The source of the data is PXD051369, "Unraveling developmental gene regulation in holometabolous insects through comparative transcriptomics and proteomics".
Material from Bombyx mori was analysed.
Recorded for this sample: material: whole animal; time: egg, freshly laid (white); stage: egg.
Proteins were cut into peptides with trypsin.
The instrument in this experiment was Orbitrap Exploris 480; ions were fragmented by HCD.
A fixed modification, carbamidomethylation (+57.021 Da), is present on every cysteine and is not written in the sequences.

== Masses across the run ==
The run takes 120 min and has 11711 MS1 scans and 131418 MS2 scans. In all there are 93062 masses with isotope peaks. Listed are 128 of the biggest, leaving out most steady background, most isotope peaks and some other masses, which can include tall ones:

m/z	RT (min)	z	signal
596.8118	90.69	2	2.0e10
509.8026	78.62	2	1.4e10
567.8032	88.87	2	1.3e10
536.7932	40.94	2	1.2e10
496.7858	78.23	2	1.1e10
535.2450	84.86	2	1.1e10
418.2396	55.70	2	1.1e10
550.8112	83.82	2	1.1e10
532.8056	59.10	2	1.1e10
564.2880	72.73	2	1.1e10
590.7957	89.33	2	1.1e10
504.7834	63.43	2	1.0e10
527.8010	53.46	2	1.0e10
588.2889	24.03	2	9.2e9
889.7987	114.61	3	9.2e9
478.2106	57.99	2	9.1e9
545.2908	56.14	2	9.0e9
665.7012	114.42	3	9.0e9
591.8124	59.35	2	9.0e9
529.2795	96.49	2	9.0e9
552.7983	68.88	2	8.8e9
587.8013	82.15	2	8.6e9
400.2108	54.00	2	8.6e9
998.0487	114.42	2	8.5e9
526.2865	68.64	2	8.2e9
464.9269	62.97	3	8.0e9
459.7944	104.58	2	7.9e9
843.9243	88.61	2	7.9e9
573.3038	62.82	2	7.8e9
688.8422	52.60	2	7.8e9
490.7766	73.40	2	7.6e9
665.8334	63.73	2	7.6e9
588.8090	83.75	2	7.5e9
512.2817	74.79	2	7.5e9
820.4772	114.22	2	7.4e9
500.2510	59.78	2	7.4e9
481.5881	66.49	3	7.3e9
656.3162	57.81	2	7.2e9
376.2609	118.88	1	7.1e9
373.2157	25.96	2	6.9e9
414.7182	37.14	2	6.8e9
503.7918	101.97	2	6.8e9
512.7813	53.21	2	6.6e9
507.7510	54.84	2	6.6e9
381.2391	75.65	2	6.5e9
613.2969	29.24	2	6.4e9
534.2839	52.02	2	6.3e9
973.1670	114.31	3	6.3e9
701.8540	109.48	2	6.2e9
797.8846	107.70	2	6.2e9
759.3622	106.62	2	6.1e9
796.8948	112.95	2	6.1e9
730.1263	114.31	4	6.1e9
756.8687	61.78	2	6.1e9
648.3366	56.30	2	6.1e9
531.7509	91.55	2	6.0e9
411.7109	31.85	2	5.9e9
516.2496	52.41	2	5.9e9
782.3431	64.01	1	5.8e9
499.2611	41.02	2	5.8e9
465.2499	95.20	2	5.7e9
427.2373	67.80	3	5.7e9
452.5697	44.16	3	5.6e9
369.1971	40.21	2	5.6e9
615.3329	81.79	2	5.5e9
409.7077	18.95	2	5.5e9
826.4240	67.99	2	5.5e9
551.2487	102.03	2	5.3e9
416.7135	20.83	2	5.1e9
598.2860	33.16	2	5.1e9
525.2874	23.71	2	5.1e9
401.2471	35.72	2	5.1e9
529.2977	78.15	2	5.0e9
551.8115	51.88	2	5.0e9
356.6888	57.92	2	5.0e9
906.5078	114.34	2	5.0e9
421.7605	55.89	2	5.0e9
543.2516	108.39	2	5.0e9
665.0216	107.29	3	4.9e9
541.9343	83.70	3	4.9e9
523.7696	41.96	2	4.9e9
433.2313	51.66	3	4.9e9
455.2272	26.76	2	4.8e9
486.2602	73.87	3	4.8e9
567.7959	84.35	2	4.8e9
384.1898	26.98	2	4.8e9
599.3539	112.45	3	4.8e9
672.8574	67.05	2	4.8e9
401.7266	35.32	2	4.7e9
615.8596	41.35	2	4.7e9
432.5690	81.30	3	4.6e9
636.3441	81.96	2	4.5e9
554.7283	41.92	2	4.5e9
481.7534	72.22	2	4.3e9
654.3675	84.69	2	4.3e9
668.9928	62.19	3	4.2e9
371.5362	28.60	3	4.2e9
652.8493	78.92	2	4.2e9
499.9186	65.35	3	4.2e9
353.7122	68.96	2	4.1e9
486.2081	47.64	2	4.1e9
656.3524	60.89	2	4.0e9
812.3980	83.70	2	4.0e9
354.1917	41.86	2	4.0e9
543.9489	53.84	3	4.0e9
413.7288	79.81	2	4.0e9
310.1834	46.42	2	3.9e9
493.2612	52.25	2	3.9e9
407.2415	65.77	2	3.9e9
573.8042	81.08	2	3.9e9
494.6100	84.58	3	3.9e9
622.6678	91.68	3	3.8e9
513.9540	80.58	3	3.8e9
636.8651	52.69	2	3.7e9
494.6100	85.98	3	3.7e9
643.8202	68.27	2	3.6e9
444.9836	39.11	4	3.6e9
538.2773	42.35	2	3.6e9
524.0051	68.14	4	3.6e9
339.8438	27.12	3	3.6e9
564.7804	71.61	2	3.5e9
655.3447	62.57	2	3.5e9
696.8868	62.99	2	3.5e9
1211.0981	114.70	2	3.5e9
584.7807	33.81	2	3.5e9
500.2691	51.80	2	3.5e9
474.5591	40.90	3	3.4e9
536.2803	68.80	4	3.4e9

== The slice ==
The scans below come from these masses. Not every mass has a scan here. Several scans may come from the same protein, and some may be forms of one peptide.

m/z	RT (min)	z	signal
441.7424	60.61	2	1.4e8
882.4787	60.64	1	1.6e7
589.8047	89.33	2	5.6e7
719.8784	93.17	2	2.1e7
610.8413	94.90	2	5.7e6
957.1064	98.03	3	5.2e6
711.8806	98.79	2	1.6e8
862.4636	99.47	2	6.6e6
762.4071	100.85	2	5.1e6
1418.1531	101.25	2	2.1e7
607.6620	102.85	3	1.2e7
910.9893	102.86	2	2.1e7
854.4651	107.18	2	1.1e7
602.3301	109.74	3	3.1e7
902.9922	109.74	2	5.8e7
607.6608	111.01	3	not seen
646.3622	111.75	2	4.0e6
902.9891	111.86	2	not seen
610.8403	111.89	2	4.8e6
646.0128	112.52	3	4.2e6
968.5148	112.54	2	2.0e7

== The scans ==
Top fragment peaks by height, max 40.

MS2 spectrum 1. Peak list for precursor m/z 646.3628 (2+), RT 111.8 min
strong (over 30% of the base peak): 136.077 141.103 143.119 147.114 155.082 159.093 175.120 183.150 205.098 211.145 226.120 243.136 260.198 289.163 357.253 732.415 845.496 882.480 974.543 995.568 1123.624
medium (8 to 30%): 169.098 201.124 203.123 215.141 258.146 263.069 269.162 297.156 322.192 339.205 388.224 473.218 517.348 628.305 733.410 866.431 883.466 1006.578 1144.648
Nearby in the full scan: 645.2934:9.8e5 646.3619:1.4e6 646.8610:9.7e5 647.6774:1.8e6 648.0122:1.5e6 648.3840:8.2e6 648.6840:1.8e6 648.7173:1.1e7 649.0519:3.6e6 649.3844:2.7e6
Labelled peaks:
y1: 147.114
y2: 260.198
y3: 357.253
y7: 882.480
y8: 995.568
y10: 1123.624
b2: 169.098
b3: 226.120
b4: 297.156
a2: 141.103
a4: 269.162
internal-QPL: 339.205
imm(Y): 136.077
Rank 1: APGALSFYQPLK [99%]

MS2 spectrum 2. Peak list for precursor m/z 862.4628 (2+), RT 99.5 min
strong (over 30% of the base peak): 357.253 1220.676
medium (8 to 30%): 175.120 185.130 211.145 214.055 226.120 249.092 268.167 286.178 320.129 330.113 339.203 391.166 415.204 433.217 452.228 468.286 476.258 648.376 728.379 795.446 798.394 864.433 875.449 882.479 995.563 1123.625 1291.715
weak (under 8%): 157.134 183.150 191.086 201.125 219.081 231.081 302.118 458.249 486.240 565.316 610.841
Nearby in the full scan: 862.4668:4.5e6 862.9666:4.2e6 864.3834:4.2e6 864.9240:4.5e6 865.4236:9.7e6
Against scan 1, the neutral mass is about 432.20 Da heavier. The peaks in common include that scan's y3, y7, y8 and y10.
Labelled peaks:
y3: 357.253
y5: 648.376
y6: 795.446
y7: 882.479
y8: 995.563
y10: 1123.625
y11: 1220.676
y11²⁺: 610.841
y12: 1291.715
b2: 185.130
b3: 286.178
b4: 433.217
y4-NH3: 468.286
b3-H2O: 268.167
b4-H2O: 415.204
b5-H2O: 486.240
a2: 157.134
internal-PL-CO: 183.150
internal-M[Oxidation]A-CO: 191.086
internal-LS: 201.125
internal-PL: 211.145
internal-M[Oxidation]A: 219.081
internal-QP: 226.120
internal-TM[Oxidation]-H2O: 231.081
internal-TM[Oxidation]: 249.092
internal-ATM[Oxidation]-H2O: 302.118
internal-ATM[Oxidation]: 320.129
internal-QPL: 339.203
internal-ATM[Oxidation]A: 391.166
Rank 1: IATM[Oxidation]APGALSFYQPLK [99%]

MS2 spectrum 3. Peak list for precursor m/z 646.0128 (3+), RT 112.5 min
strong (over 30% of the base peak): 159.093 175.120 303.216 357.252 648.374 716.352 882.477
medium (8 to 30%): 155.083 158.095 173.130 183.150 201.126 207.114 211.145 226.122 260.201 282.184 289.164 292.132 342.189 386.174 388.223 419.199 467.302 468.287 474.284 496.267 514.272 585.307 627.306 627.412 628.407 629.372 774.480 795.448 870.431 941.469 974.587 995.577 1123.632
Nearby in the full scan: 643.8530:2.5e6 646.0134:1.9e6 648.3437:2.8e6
Against scan 1, the neutral mass is about 644.31 Da heavier. Shared peaks include that scan's y2, y3, y7, y8 and y10. Shifted by that mass: scan 1's b3 to 870.431 (b9 here), b4 to 941.469 (b10 here).
Labelled peaks:
y2: 260.201
y3: 357.252
y5: 648.374
y6: 795.448
y7: 882.477
y8: 995.577
y10: 1123.632
b3: 342.189
b5: 514.272
b7: 716.352
b9: 870.431
b10: 941.469
y4-H2O: 467.302
y4-NH3: 468.287
b5-H2O: 496.267
b6-H2O: 627.306
internal-PG: 155.083
internal-LS-CO: 173.130
internal-PI-CO: 183.150
internal-LS: 201.126
internal-PI: 211.145
internal-QP: 226.122
internal-PIA: 282.184
internal-YQ: 292.132
Rank 1: MPIATMAPGALSFYQPLK [99%]

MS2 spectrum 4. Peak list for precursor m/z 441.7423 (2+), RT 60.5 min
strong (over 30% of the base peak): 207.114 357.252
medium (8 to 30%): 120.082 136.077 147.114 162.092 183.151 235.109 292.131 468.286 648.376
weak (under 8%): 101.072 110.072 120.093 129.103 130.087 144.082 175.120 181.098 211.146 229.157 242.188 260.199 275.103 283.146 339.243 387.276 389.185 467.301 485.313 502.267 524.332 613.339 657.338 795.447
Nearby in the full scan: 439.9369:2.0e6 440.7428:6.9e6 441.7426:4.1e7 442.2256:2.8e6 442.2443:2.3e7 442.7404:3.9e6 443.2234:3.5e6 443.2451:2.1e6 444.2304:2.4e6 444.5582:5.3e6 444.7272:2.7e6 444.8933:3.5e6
Against scan 1, the neutral mass is about 409.24 Da lighter. Recurring here: that scan's y1, y2 and y3.
Labelled peaks:
y1: 147.114
y2: 260.199
y3: 357.252
y4: 485.313
y5: 648.376
y6: 795.447
b2: 235.109
y1-H2O: 129.103
y1-NH3: 130.087
y2-H2O: 242.188
y3-H2O: 339.243
y4-H2O: 467.301
y4-NH3: 468.286
a2: 207.114
internal-PL-CO: 183.151
internal-PL: 211.146
internal-YQ: 292.131
internal-YQP: 389.185
internal-YQPL: 502.267
imm(Q): 101.072
imm(F): 120.082
imm(Y): 136.077
Rank 1: SFYQPLK [99%]

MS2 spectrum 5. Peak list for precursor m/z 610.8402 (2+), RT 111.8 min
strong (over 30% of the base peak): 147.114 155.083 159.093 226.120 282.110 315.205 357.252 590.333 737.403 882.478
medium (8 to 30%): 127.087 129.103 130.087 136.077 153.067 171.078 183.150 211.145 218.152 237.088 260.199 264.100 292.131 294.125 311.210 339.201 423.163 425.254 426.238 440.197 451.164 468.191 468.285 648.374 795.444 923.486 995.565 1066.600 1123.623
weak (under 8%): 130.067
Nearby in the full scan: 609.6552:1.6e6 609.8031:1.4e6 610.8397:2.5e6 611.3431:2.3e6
Against scan 1, this peptide measures about 71.05 Da lighter. Shared peaks include scan 1's y1, y2, y3, y7, y8 and y10.
Labelled peaks:
y1: 147.114
y2: 260.199
y3: 357.252
y5: 648.374
y6: 795.444
y7: 882.478
y8: 995.565
y9: 1066.600
y10: 1123.623
b2: 155.083
b3: 226.120
b4: 339.201
b5: 426.238
y1-H2O: 129.103
y1-NH3: 130.087
y4-NH3: 468.285
a2: 127.087
a4: 311.210
internal-PL-CO: 183.150
internal-PL: 211.145
internal-YQ: 292.131
imm(Y): 136.077
Rank 1: PGALSFYQPLK [99%]

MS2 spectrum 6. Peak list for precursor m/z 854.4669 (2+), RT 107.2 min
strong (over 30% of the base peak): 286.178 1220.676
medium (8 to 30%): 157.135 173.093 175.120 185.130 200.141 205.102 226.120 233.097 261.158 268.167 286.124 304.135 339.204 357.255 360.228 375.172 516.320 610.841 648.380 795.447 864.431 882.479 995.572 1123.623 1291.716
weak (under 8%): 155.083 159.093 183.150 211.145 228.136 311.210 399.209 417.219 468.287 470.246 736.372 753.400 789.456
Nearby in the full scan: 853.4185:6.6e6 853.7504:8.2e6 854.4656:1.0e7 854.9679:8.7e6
Relative to scan 2, the neutral mass is about 15.99 Da lighter. Recurring here: that scan's y5, y6, y7, y8, y10, y11, y11²⁺ and y12. Moved by the same mass: scan 2's b4 to 417.219.
Labelled peaks:
y3: 357.255
y5: 648.380
y6: 795.447
y7: 882.479
y8: 995.572
y10: 1123.623
y11: 1220.676
y11²⁺: 610.841
y12: 1291.716
b2: 185.130
b3: 286.178
b4: 417.219
y4-NH3: 468.287
y14-H2O²⁺: 753.400
b3-H2O: 268.167
b4-H2O: 399.209
b5-H2O: 470.246
a2: 157.135
internal-PG: 155.083
internal-AT: 173.093
internal-PL-CO: 183.150
internal-TM-CO: 205.102
internal-PL: 211.145
internal-QP: 226.120
internal-TM: 233.097
internal-ATM-H2O: 286.124
internal-ATM: 304.135
internal-QPL: 339.204
internal-ATMA: 375.172
Rank 1: IATMAPGALSFYQPLK [99%]

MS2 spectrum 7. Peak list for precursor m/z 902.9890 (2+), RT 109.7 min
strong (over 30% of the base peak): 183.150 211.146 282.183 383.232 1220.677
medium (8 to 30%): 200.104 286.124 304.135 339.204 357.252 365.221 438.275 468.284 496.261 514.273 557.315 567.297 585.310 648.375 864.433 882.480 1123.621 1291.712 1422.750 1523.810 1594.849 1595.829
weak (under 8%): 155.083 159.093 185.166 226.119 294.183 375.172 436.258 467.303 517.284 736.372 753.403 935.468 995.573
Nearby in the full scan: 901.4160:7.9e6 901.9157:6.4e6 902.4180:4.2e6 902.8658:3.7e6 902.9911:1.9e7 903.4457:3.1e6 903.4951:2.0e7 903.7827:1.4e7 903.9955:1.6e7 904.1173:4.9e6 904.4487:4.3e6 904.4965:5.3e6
Compared with scan 6, this peptide measures about 97.04 Da heavier. Shared peaks include scan 6's y3, y5, y7, y10, y11 and y12. Shifted by that mass: scan 6's b3 to 383.232 (b4 here), b4 to 514.273 (b5 here).
Labelled peaks:
y3: 357.252
y5: 648.375
y7: 882.480
y10: 1123.621
y11: 1220.677
y12: 1291.712
y13: 1422.750
y14: 1523.810
y15: 1594.849
b2: 211.146
b3: 282.183
b4: 383.232
b5: 514.273
b6: 585.310
y4-H2O: 467.303
y4-NH3: 468.284
y14-H2O²⁺: 753.403
b4-H2O: 365.221
b5-H2O: 496.261
b6-H2O: 567.297
a2: 183.150
a6: 557.315
internal-PG: 155.083
internal-QP: 226.119
internal-ATM-H2O: 286.124
internal-ATM: 304.135
internal-QPL: 339.204
internal-ATMA: 375.172
Rank 1: PIATMAPGALSFYQPLK [99%]

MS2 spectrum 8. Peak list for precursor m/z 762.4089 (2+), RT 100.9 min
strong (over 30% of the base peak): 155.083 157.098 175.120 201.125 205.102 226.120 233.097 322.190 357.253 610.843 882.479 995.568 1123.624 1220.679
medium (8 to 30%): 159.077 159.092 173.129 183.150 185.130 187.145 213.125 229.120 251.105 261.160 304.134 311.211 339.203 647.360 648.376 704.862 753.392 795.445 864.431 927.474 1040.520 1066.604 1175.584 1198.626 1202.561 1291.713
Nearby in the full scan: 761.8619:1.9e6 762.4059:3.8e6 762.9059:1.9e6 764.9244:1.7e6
Compared with scan 6, this peptide measures about 184.12 Da lighter. Recurring here: scan 6's y5, y6, y7, y8, y10, y11, y11²⁺ and y12. Moved by the same mass: that scan's b4 to 233.097 (b2 here).
Labelled peaks:
y3: 357.253
y5: 648.376
y6: 795.445
y7: 882.479
y8: 995.568
y9: 1066.604
y10: 1123.624
y11: 1220.679
y11²⁺: 610.843
y12: 1291.713
b2: 233.097
b3: 304.134
a2: 205.102
internal-PG: 155.083
internal-LS-CO: 173.129
internal-AL: 185.130
internal-LS: 201.125
internal-QP: 226.120
internal-QPL: 339.203
Rank 1: TMAPGALSFYQPLK [90%]

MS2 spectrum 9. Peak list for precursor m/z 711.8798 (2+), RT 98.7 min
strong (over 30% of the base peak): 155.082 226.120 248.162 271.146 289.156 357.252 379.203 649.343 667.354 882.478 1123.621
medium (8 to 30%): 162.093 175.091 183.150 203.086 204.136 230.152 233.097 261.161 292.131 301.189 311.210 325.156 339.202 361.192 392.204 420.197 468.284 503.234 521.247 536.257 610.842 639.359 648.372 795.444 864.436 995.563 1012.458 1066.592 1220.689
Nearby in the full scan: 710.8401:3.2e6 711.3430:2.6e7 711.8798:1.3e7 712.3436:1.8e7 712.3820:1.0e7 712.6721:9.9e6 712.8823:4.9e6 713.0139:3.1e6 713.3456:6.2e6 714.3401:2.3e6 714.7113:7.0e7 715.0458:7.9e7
Relative to scan 8, the neutral mass is about 101.06 Da lighter. Recurring here: scan 8's y3, y5, y6, y7, y8, y9, y10 and y11²⁺.
Labelled peaks:
y3: 357.252
y5: 648.372
y6: 795.444
y7: 882.478
y8: 995.563
y9: 1066.592
y10: 1123.621
y11²⁺: 610.842
b2: 203.086
y4-NH3: 468.284
a2: 175.091
internal-APG: 226.120
internal-QPL: 339.202
internal-FYQP: 536.257
Rank 1: MAPGALSFYQPLK [99%]

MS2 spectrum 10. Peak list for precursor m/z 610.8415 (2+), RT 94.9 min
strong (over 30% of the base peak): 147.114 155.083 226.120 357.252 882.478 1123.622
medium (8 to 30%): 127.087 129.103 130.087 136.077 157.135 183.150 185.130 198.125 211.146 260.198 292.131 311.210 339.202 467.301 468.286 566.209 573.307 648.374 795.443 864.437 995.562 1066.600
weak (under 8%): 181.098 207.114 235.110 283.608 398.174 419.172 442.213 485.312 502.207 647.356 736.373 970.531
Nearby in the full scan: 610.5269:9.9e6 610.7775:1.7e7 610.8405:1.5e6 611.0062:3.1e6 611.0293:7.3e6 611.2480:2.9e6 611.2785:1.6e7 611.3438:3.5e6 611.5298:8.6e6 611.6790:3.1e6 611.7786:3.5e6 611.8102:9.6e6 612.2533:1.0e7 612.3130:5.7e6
The same precursor as scan 5, but 17 min earlier. Shared peaks include that scan's y2, y3, y5, y6, y7, y8, y9 and y10.
Labelled peaks:
y1: 147.114
y2: 260.198
y3: 357.252
y4: 485.312
y5: 648.374
y6: 795.443
y7: 882.478
y8: 995.562
y9: 1066.600
y10: 1123.622
b2: 155.083
b3: 226.120
b4: 339.202
b6: 573.307
b7: 736.373
b8: 864.437
y1-H2O: 129.103
y1-NH3: 130.087
y4-H2O: 467.301
y4-NH3: 468.286
a2: 127.087
a3: 198.125
a4: 311.210
internal-AL-CO: 157.135
internal-PL-CO: 183.150
internal-AL: 185.130
internal-SF-CO: 207.114
internal-PL: 211.146
internal-SF: 235.110
internal-YQ: 292.131
internal-SFY: 398.174
imm(Y): 136.077
Rank 1: PGALSFYQPLK [99%]

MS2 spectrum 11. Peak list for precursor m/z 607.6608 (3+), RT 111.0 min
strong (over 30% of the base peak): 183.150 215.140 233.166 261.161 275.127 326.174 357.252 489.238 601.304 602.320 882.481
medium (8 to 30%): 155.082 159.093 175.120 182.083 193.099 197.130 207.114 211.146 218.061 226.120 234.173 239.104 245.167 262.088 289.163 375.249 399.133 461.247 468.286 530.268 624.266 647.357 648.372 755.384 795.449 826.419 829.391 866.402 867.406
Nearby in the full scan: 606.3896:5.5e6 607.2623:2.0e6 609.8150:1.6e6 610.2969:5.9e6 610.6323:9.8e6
Compared with scan 7, this peptide measures about 16.00 Da heavier. Recurring here: that scan's b2, y3, y5 and y7. Moved by the same mass: scan 7's b5 to 530.268, b6 to 601.304.
Labelled peaks:
y3: 357.252
y5: 648.372
y6: 795.449
y7: 882.481
b2: 211.146
b5: 530.268
b6: 601.304
b8: 755.384
b9: 826.419
y4-NH3: 468.286
y11-NH3²⁺: 602.320
a2: 183.150
internal-APG: 226.120
Rank 1: PIATM[Oxidation]APGALSFYQPLK [99%]

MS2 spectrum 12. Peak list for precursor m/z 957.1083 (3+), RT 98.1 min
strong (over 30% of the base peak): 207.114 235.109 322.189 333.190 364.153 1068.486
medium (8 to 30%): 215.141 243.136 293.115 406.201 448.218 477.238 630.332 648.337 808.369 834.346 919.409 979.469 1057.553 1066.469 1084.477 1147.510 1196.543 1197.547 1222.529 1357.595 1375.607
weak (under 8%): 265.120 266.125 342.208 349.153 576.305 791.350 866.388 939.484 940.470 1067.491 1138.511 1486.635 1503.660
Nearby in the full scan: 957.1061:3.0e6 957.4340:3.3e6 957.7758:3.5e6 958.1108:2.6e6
Labelled peaks: no assignments
Rank 1: unknown

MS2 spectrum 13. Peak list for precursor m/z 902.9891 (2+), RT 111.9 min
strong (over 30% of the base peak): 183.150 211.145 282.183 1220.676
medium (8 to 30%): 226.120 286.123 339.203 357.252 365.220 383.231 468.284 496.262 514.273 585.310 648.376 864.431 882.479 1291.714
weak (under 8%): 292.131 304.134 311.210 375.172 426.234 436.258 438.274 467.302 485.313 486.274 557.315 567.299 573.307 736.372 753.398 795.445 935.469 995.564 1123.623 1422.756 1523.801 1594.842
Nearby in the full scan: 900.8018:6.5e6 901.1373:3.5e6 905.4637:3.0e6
The same precursor as scan 7, but 2 min later. The peaks in common include that scan's y5, y7, y10, y11, y12, y13, y14 and y15.
Labelled peaks:
y3: 357.252
y4: 485.313
y5: 648.376
y6: 795.445
y7: 882.479
y8: 995.564
y10: 1123.623
y11: 1220.676
y12: 1291.714
y13: 1422.756
y14: 1523.801
y15: 1594.842
b2: 211.145
b3: 282.183
b4: 383.231
b5: 514.273
b6: 585.310
y4-H2O: 467.302
y4-NH3: 468.284
y14-H2O²⁺: 753.398
b4-H2O: 365.220
b5-H2O: 496.262
b6-H2O: 567.299
a2: 183.150
a5: 486.274
a6: 557.315
internal-QP: 226.120
internal-ATM-H2O: 286.123
internal-YQ: 292.131
internal-ATM: 304.134
internal-QPL: 339.203
internal-ATMA: 375.172
internal-PGALSF: 573.307
Rank 1: PIATMAPGALSFYQPLK [99%]

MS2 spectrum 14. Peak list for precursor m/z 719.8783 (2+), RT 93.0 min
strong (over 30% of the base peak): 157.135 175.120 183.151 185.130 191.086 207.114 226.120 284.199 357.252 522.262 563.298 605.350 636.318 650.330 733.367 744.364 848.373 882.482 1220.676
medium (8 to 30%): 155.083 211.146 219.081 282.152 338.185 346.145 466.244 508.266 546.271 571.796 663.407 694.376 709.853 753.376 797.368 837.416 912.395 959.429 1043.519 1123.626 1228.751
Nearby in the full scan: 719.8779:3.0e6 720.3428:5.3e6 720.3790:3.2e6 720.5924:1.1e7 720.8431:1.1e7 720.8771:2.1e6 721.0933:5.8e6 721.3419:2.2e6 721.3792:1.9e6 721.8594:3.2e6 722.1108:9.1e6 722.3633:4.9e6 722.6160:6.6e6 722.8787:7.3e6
Relative to scan 9, this peptide measures about 16.00 Da heavier. Shared peaks include scan 9's y3, y7 and y10. Shifted by that mass: that scan's b2 to 219.081.
Labelled peaks:
y3: 357.252
y7: 882.482
y10: 1123.626
y11: 1220.676
b2: 219.081
b2-CH4SO: 155.083
a2: 191.086
internal-APG: 226.120
Rank 1: M[Oxidation]APGALSFYQPLK [60%]

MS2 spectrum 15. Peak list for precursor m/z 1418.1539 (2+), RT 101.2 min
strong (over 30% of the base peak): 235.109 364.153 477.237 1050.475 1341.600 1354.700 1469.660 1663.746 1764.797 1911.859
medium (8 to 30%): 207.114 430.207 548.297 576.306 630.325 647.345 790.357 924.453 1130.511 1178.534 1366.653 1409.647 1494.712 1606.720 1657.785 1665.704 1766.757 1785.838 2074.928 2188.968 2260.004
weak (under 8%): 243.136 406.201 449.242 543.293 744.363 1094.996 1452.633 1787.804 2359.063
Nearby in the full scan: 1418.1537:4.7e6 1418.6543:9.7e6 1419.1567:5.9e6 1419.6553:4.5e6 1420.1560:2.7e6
Labelled peaks:
y4: 430.207
y5: 543.293
y6: 630.325
y7: 790.357
y9: 1050.475
y10: 1178.534
y11: 1341.600
y12: 1469.660
y13: 1606.720
y14: 1663.746
y15: 1764.797
y16: 1911.859
y17: 2074.928
y18: 2188.968
y18²⁺: 1094.996
y19: 2260.004
y19²⁺: 1130.511
y20: 2359.063
b2: 235.109
b3: 364.153
b4: 477.237
b5: 576.306
b6: 647.345
b8: 924.453
b12: 1366.653
b13: 1494.712
b14: 1657.785
b15: 1785.838
y12-NH3: 1452.633
b7-NH3: 744.363
a2: 207.114
a4: 449.242
precursor-NH3²⁺: 1409.647
internal-EL: 243.136
internal-YEL: 406.201
Rank 1: AYELVANYFTGHQYQPYCSID[Dehydrated]GTR [45%]; AYELVANYFTGHQYQPYCSIDGT[Dehydrated]R [40%]
The doubt is over which residue is modified.

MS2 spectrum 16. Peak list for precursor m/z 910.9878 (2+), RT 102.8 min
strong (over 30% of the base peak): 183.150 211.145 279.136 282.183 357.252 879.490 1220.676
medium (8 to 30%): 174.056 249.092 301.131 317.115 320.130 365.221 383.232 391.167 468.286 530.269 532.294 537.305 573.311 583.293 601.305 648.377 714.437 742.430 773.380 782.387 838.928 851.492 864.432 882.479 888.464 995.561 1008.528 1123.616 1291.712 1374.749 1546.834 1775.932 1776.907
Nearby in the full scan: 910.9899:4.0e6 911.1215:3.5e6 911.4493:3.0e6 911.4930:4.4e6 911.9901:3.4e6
Same neutral mass as scan 11, at another charge, but 8 min earlier. Recurring here: that scan's b2, b5, b6, y3, y5 and y7.
Labelled peaks:
y3: 357.252
y5: 648.377
y7: 882.479
y8: 995.561
y10: 1123.616
y11: 1220.676
y12: 1291.712
b2: 211.145
b3: 282.183
b4: 383.232
b5: 530.269
b6: 601.305
y4-NH3: 468.286
y13-CH4SO: 1374.749
y15-CH4SO: 1546.834
b4-H2O: 365.221
b6-CH4SO: 537.305
b6-H2O: 583.293
b11-H2O: 1008.528
a2: 183.150
a6: 573.311
internal-TM[Oxidation]: 249.092
internal-ATM[Oxidation]: 320.130
internal-ATM[Oxidation]A: 391.167
Rank 1: PIATM[Oxidation]APGALSFYQPLK [99%]

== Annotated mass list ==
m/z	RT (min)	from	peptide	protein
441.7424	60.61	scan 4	SFYQPLK	VG
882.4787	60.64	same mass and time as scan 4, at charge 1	SFYQPLK	VG
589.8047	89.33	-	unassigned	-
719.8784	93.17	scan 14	M[Oxidation]APGALSFYQPLK (uncertain)	VG, if the peptide is right
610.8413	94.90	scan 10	PGALSFYQPLK	VG
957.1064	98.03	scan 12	unassigned	-
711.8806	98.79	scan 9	MAPGALSFYQPLK	VG
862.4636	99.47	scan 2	IATM[Oxidation]APGALSFYQPLK	VG
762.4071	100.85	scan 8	TMAPGALSFYQPLK	VG
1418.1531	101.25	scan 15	AYELVANYFTGHQYQPYCSID[Dehydrated]GTR (site uncertain)	VG
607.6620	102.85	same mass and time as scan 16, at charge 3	PIATM[Oxidation]APGALSFYQPLK	VG
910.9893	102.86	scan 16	PIATM[Oxidation]APGALSFYQPLK	VG
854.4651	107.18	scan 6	IATMAPGALSFYQPLK	VG
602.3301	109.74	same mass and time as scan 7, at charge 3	PIATMAPGALSFYQPLK	VG
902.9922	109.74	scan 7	PIATMAPGALSFYQPLK	VG
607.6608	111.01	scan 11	PIATM[Oxidation]APGALSFYQPLK	VG
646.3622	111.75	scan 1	APGALSFYQPLK	VG
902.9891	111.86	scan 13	PIATMAPGALSFYQPLK	VG
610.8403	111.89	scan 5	PGALSFYQPLK	VG
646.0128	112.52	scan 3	MPIATMAPGALSFYQPLK	VG
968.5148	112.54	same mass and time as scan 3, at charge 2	MPIATMAPGALSFYQPLK	VG

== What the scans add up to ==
- Scans 1, 2, 3, 4, 5, 6, 7, 8, 9, 10, 11, 13, 15 and 16: 9 peptides of Vitellogenin (VG, Q27309). These scans cover residues 1416-1457 of its 1782 residues. Scan 14 may belong here too.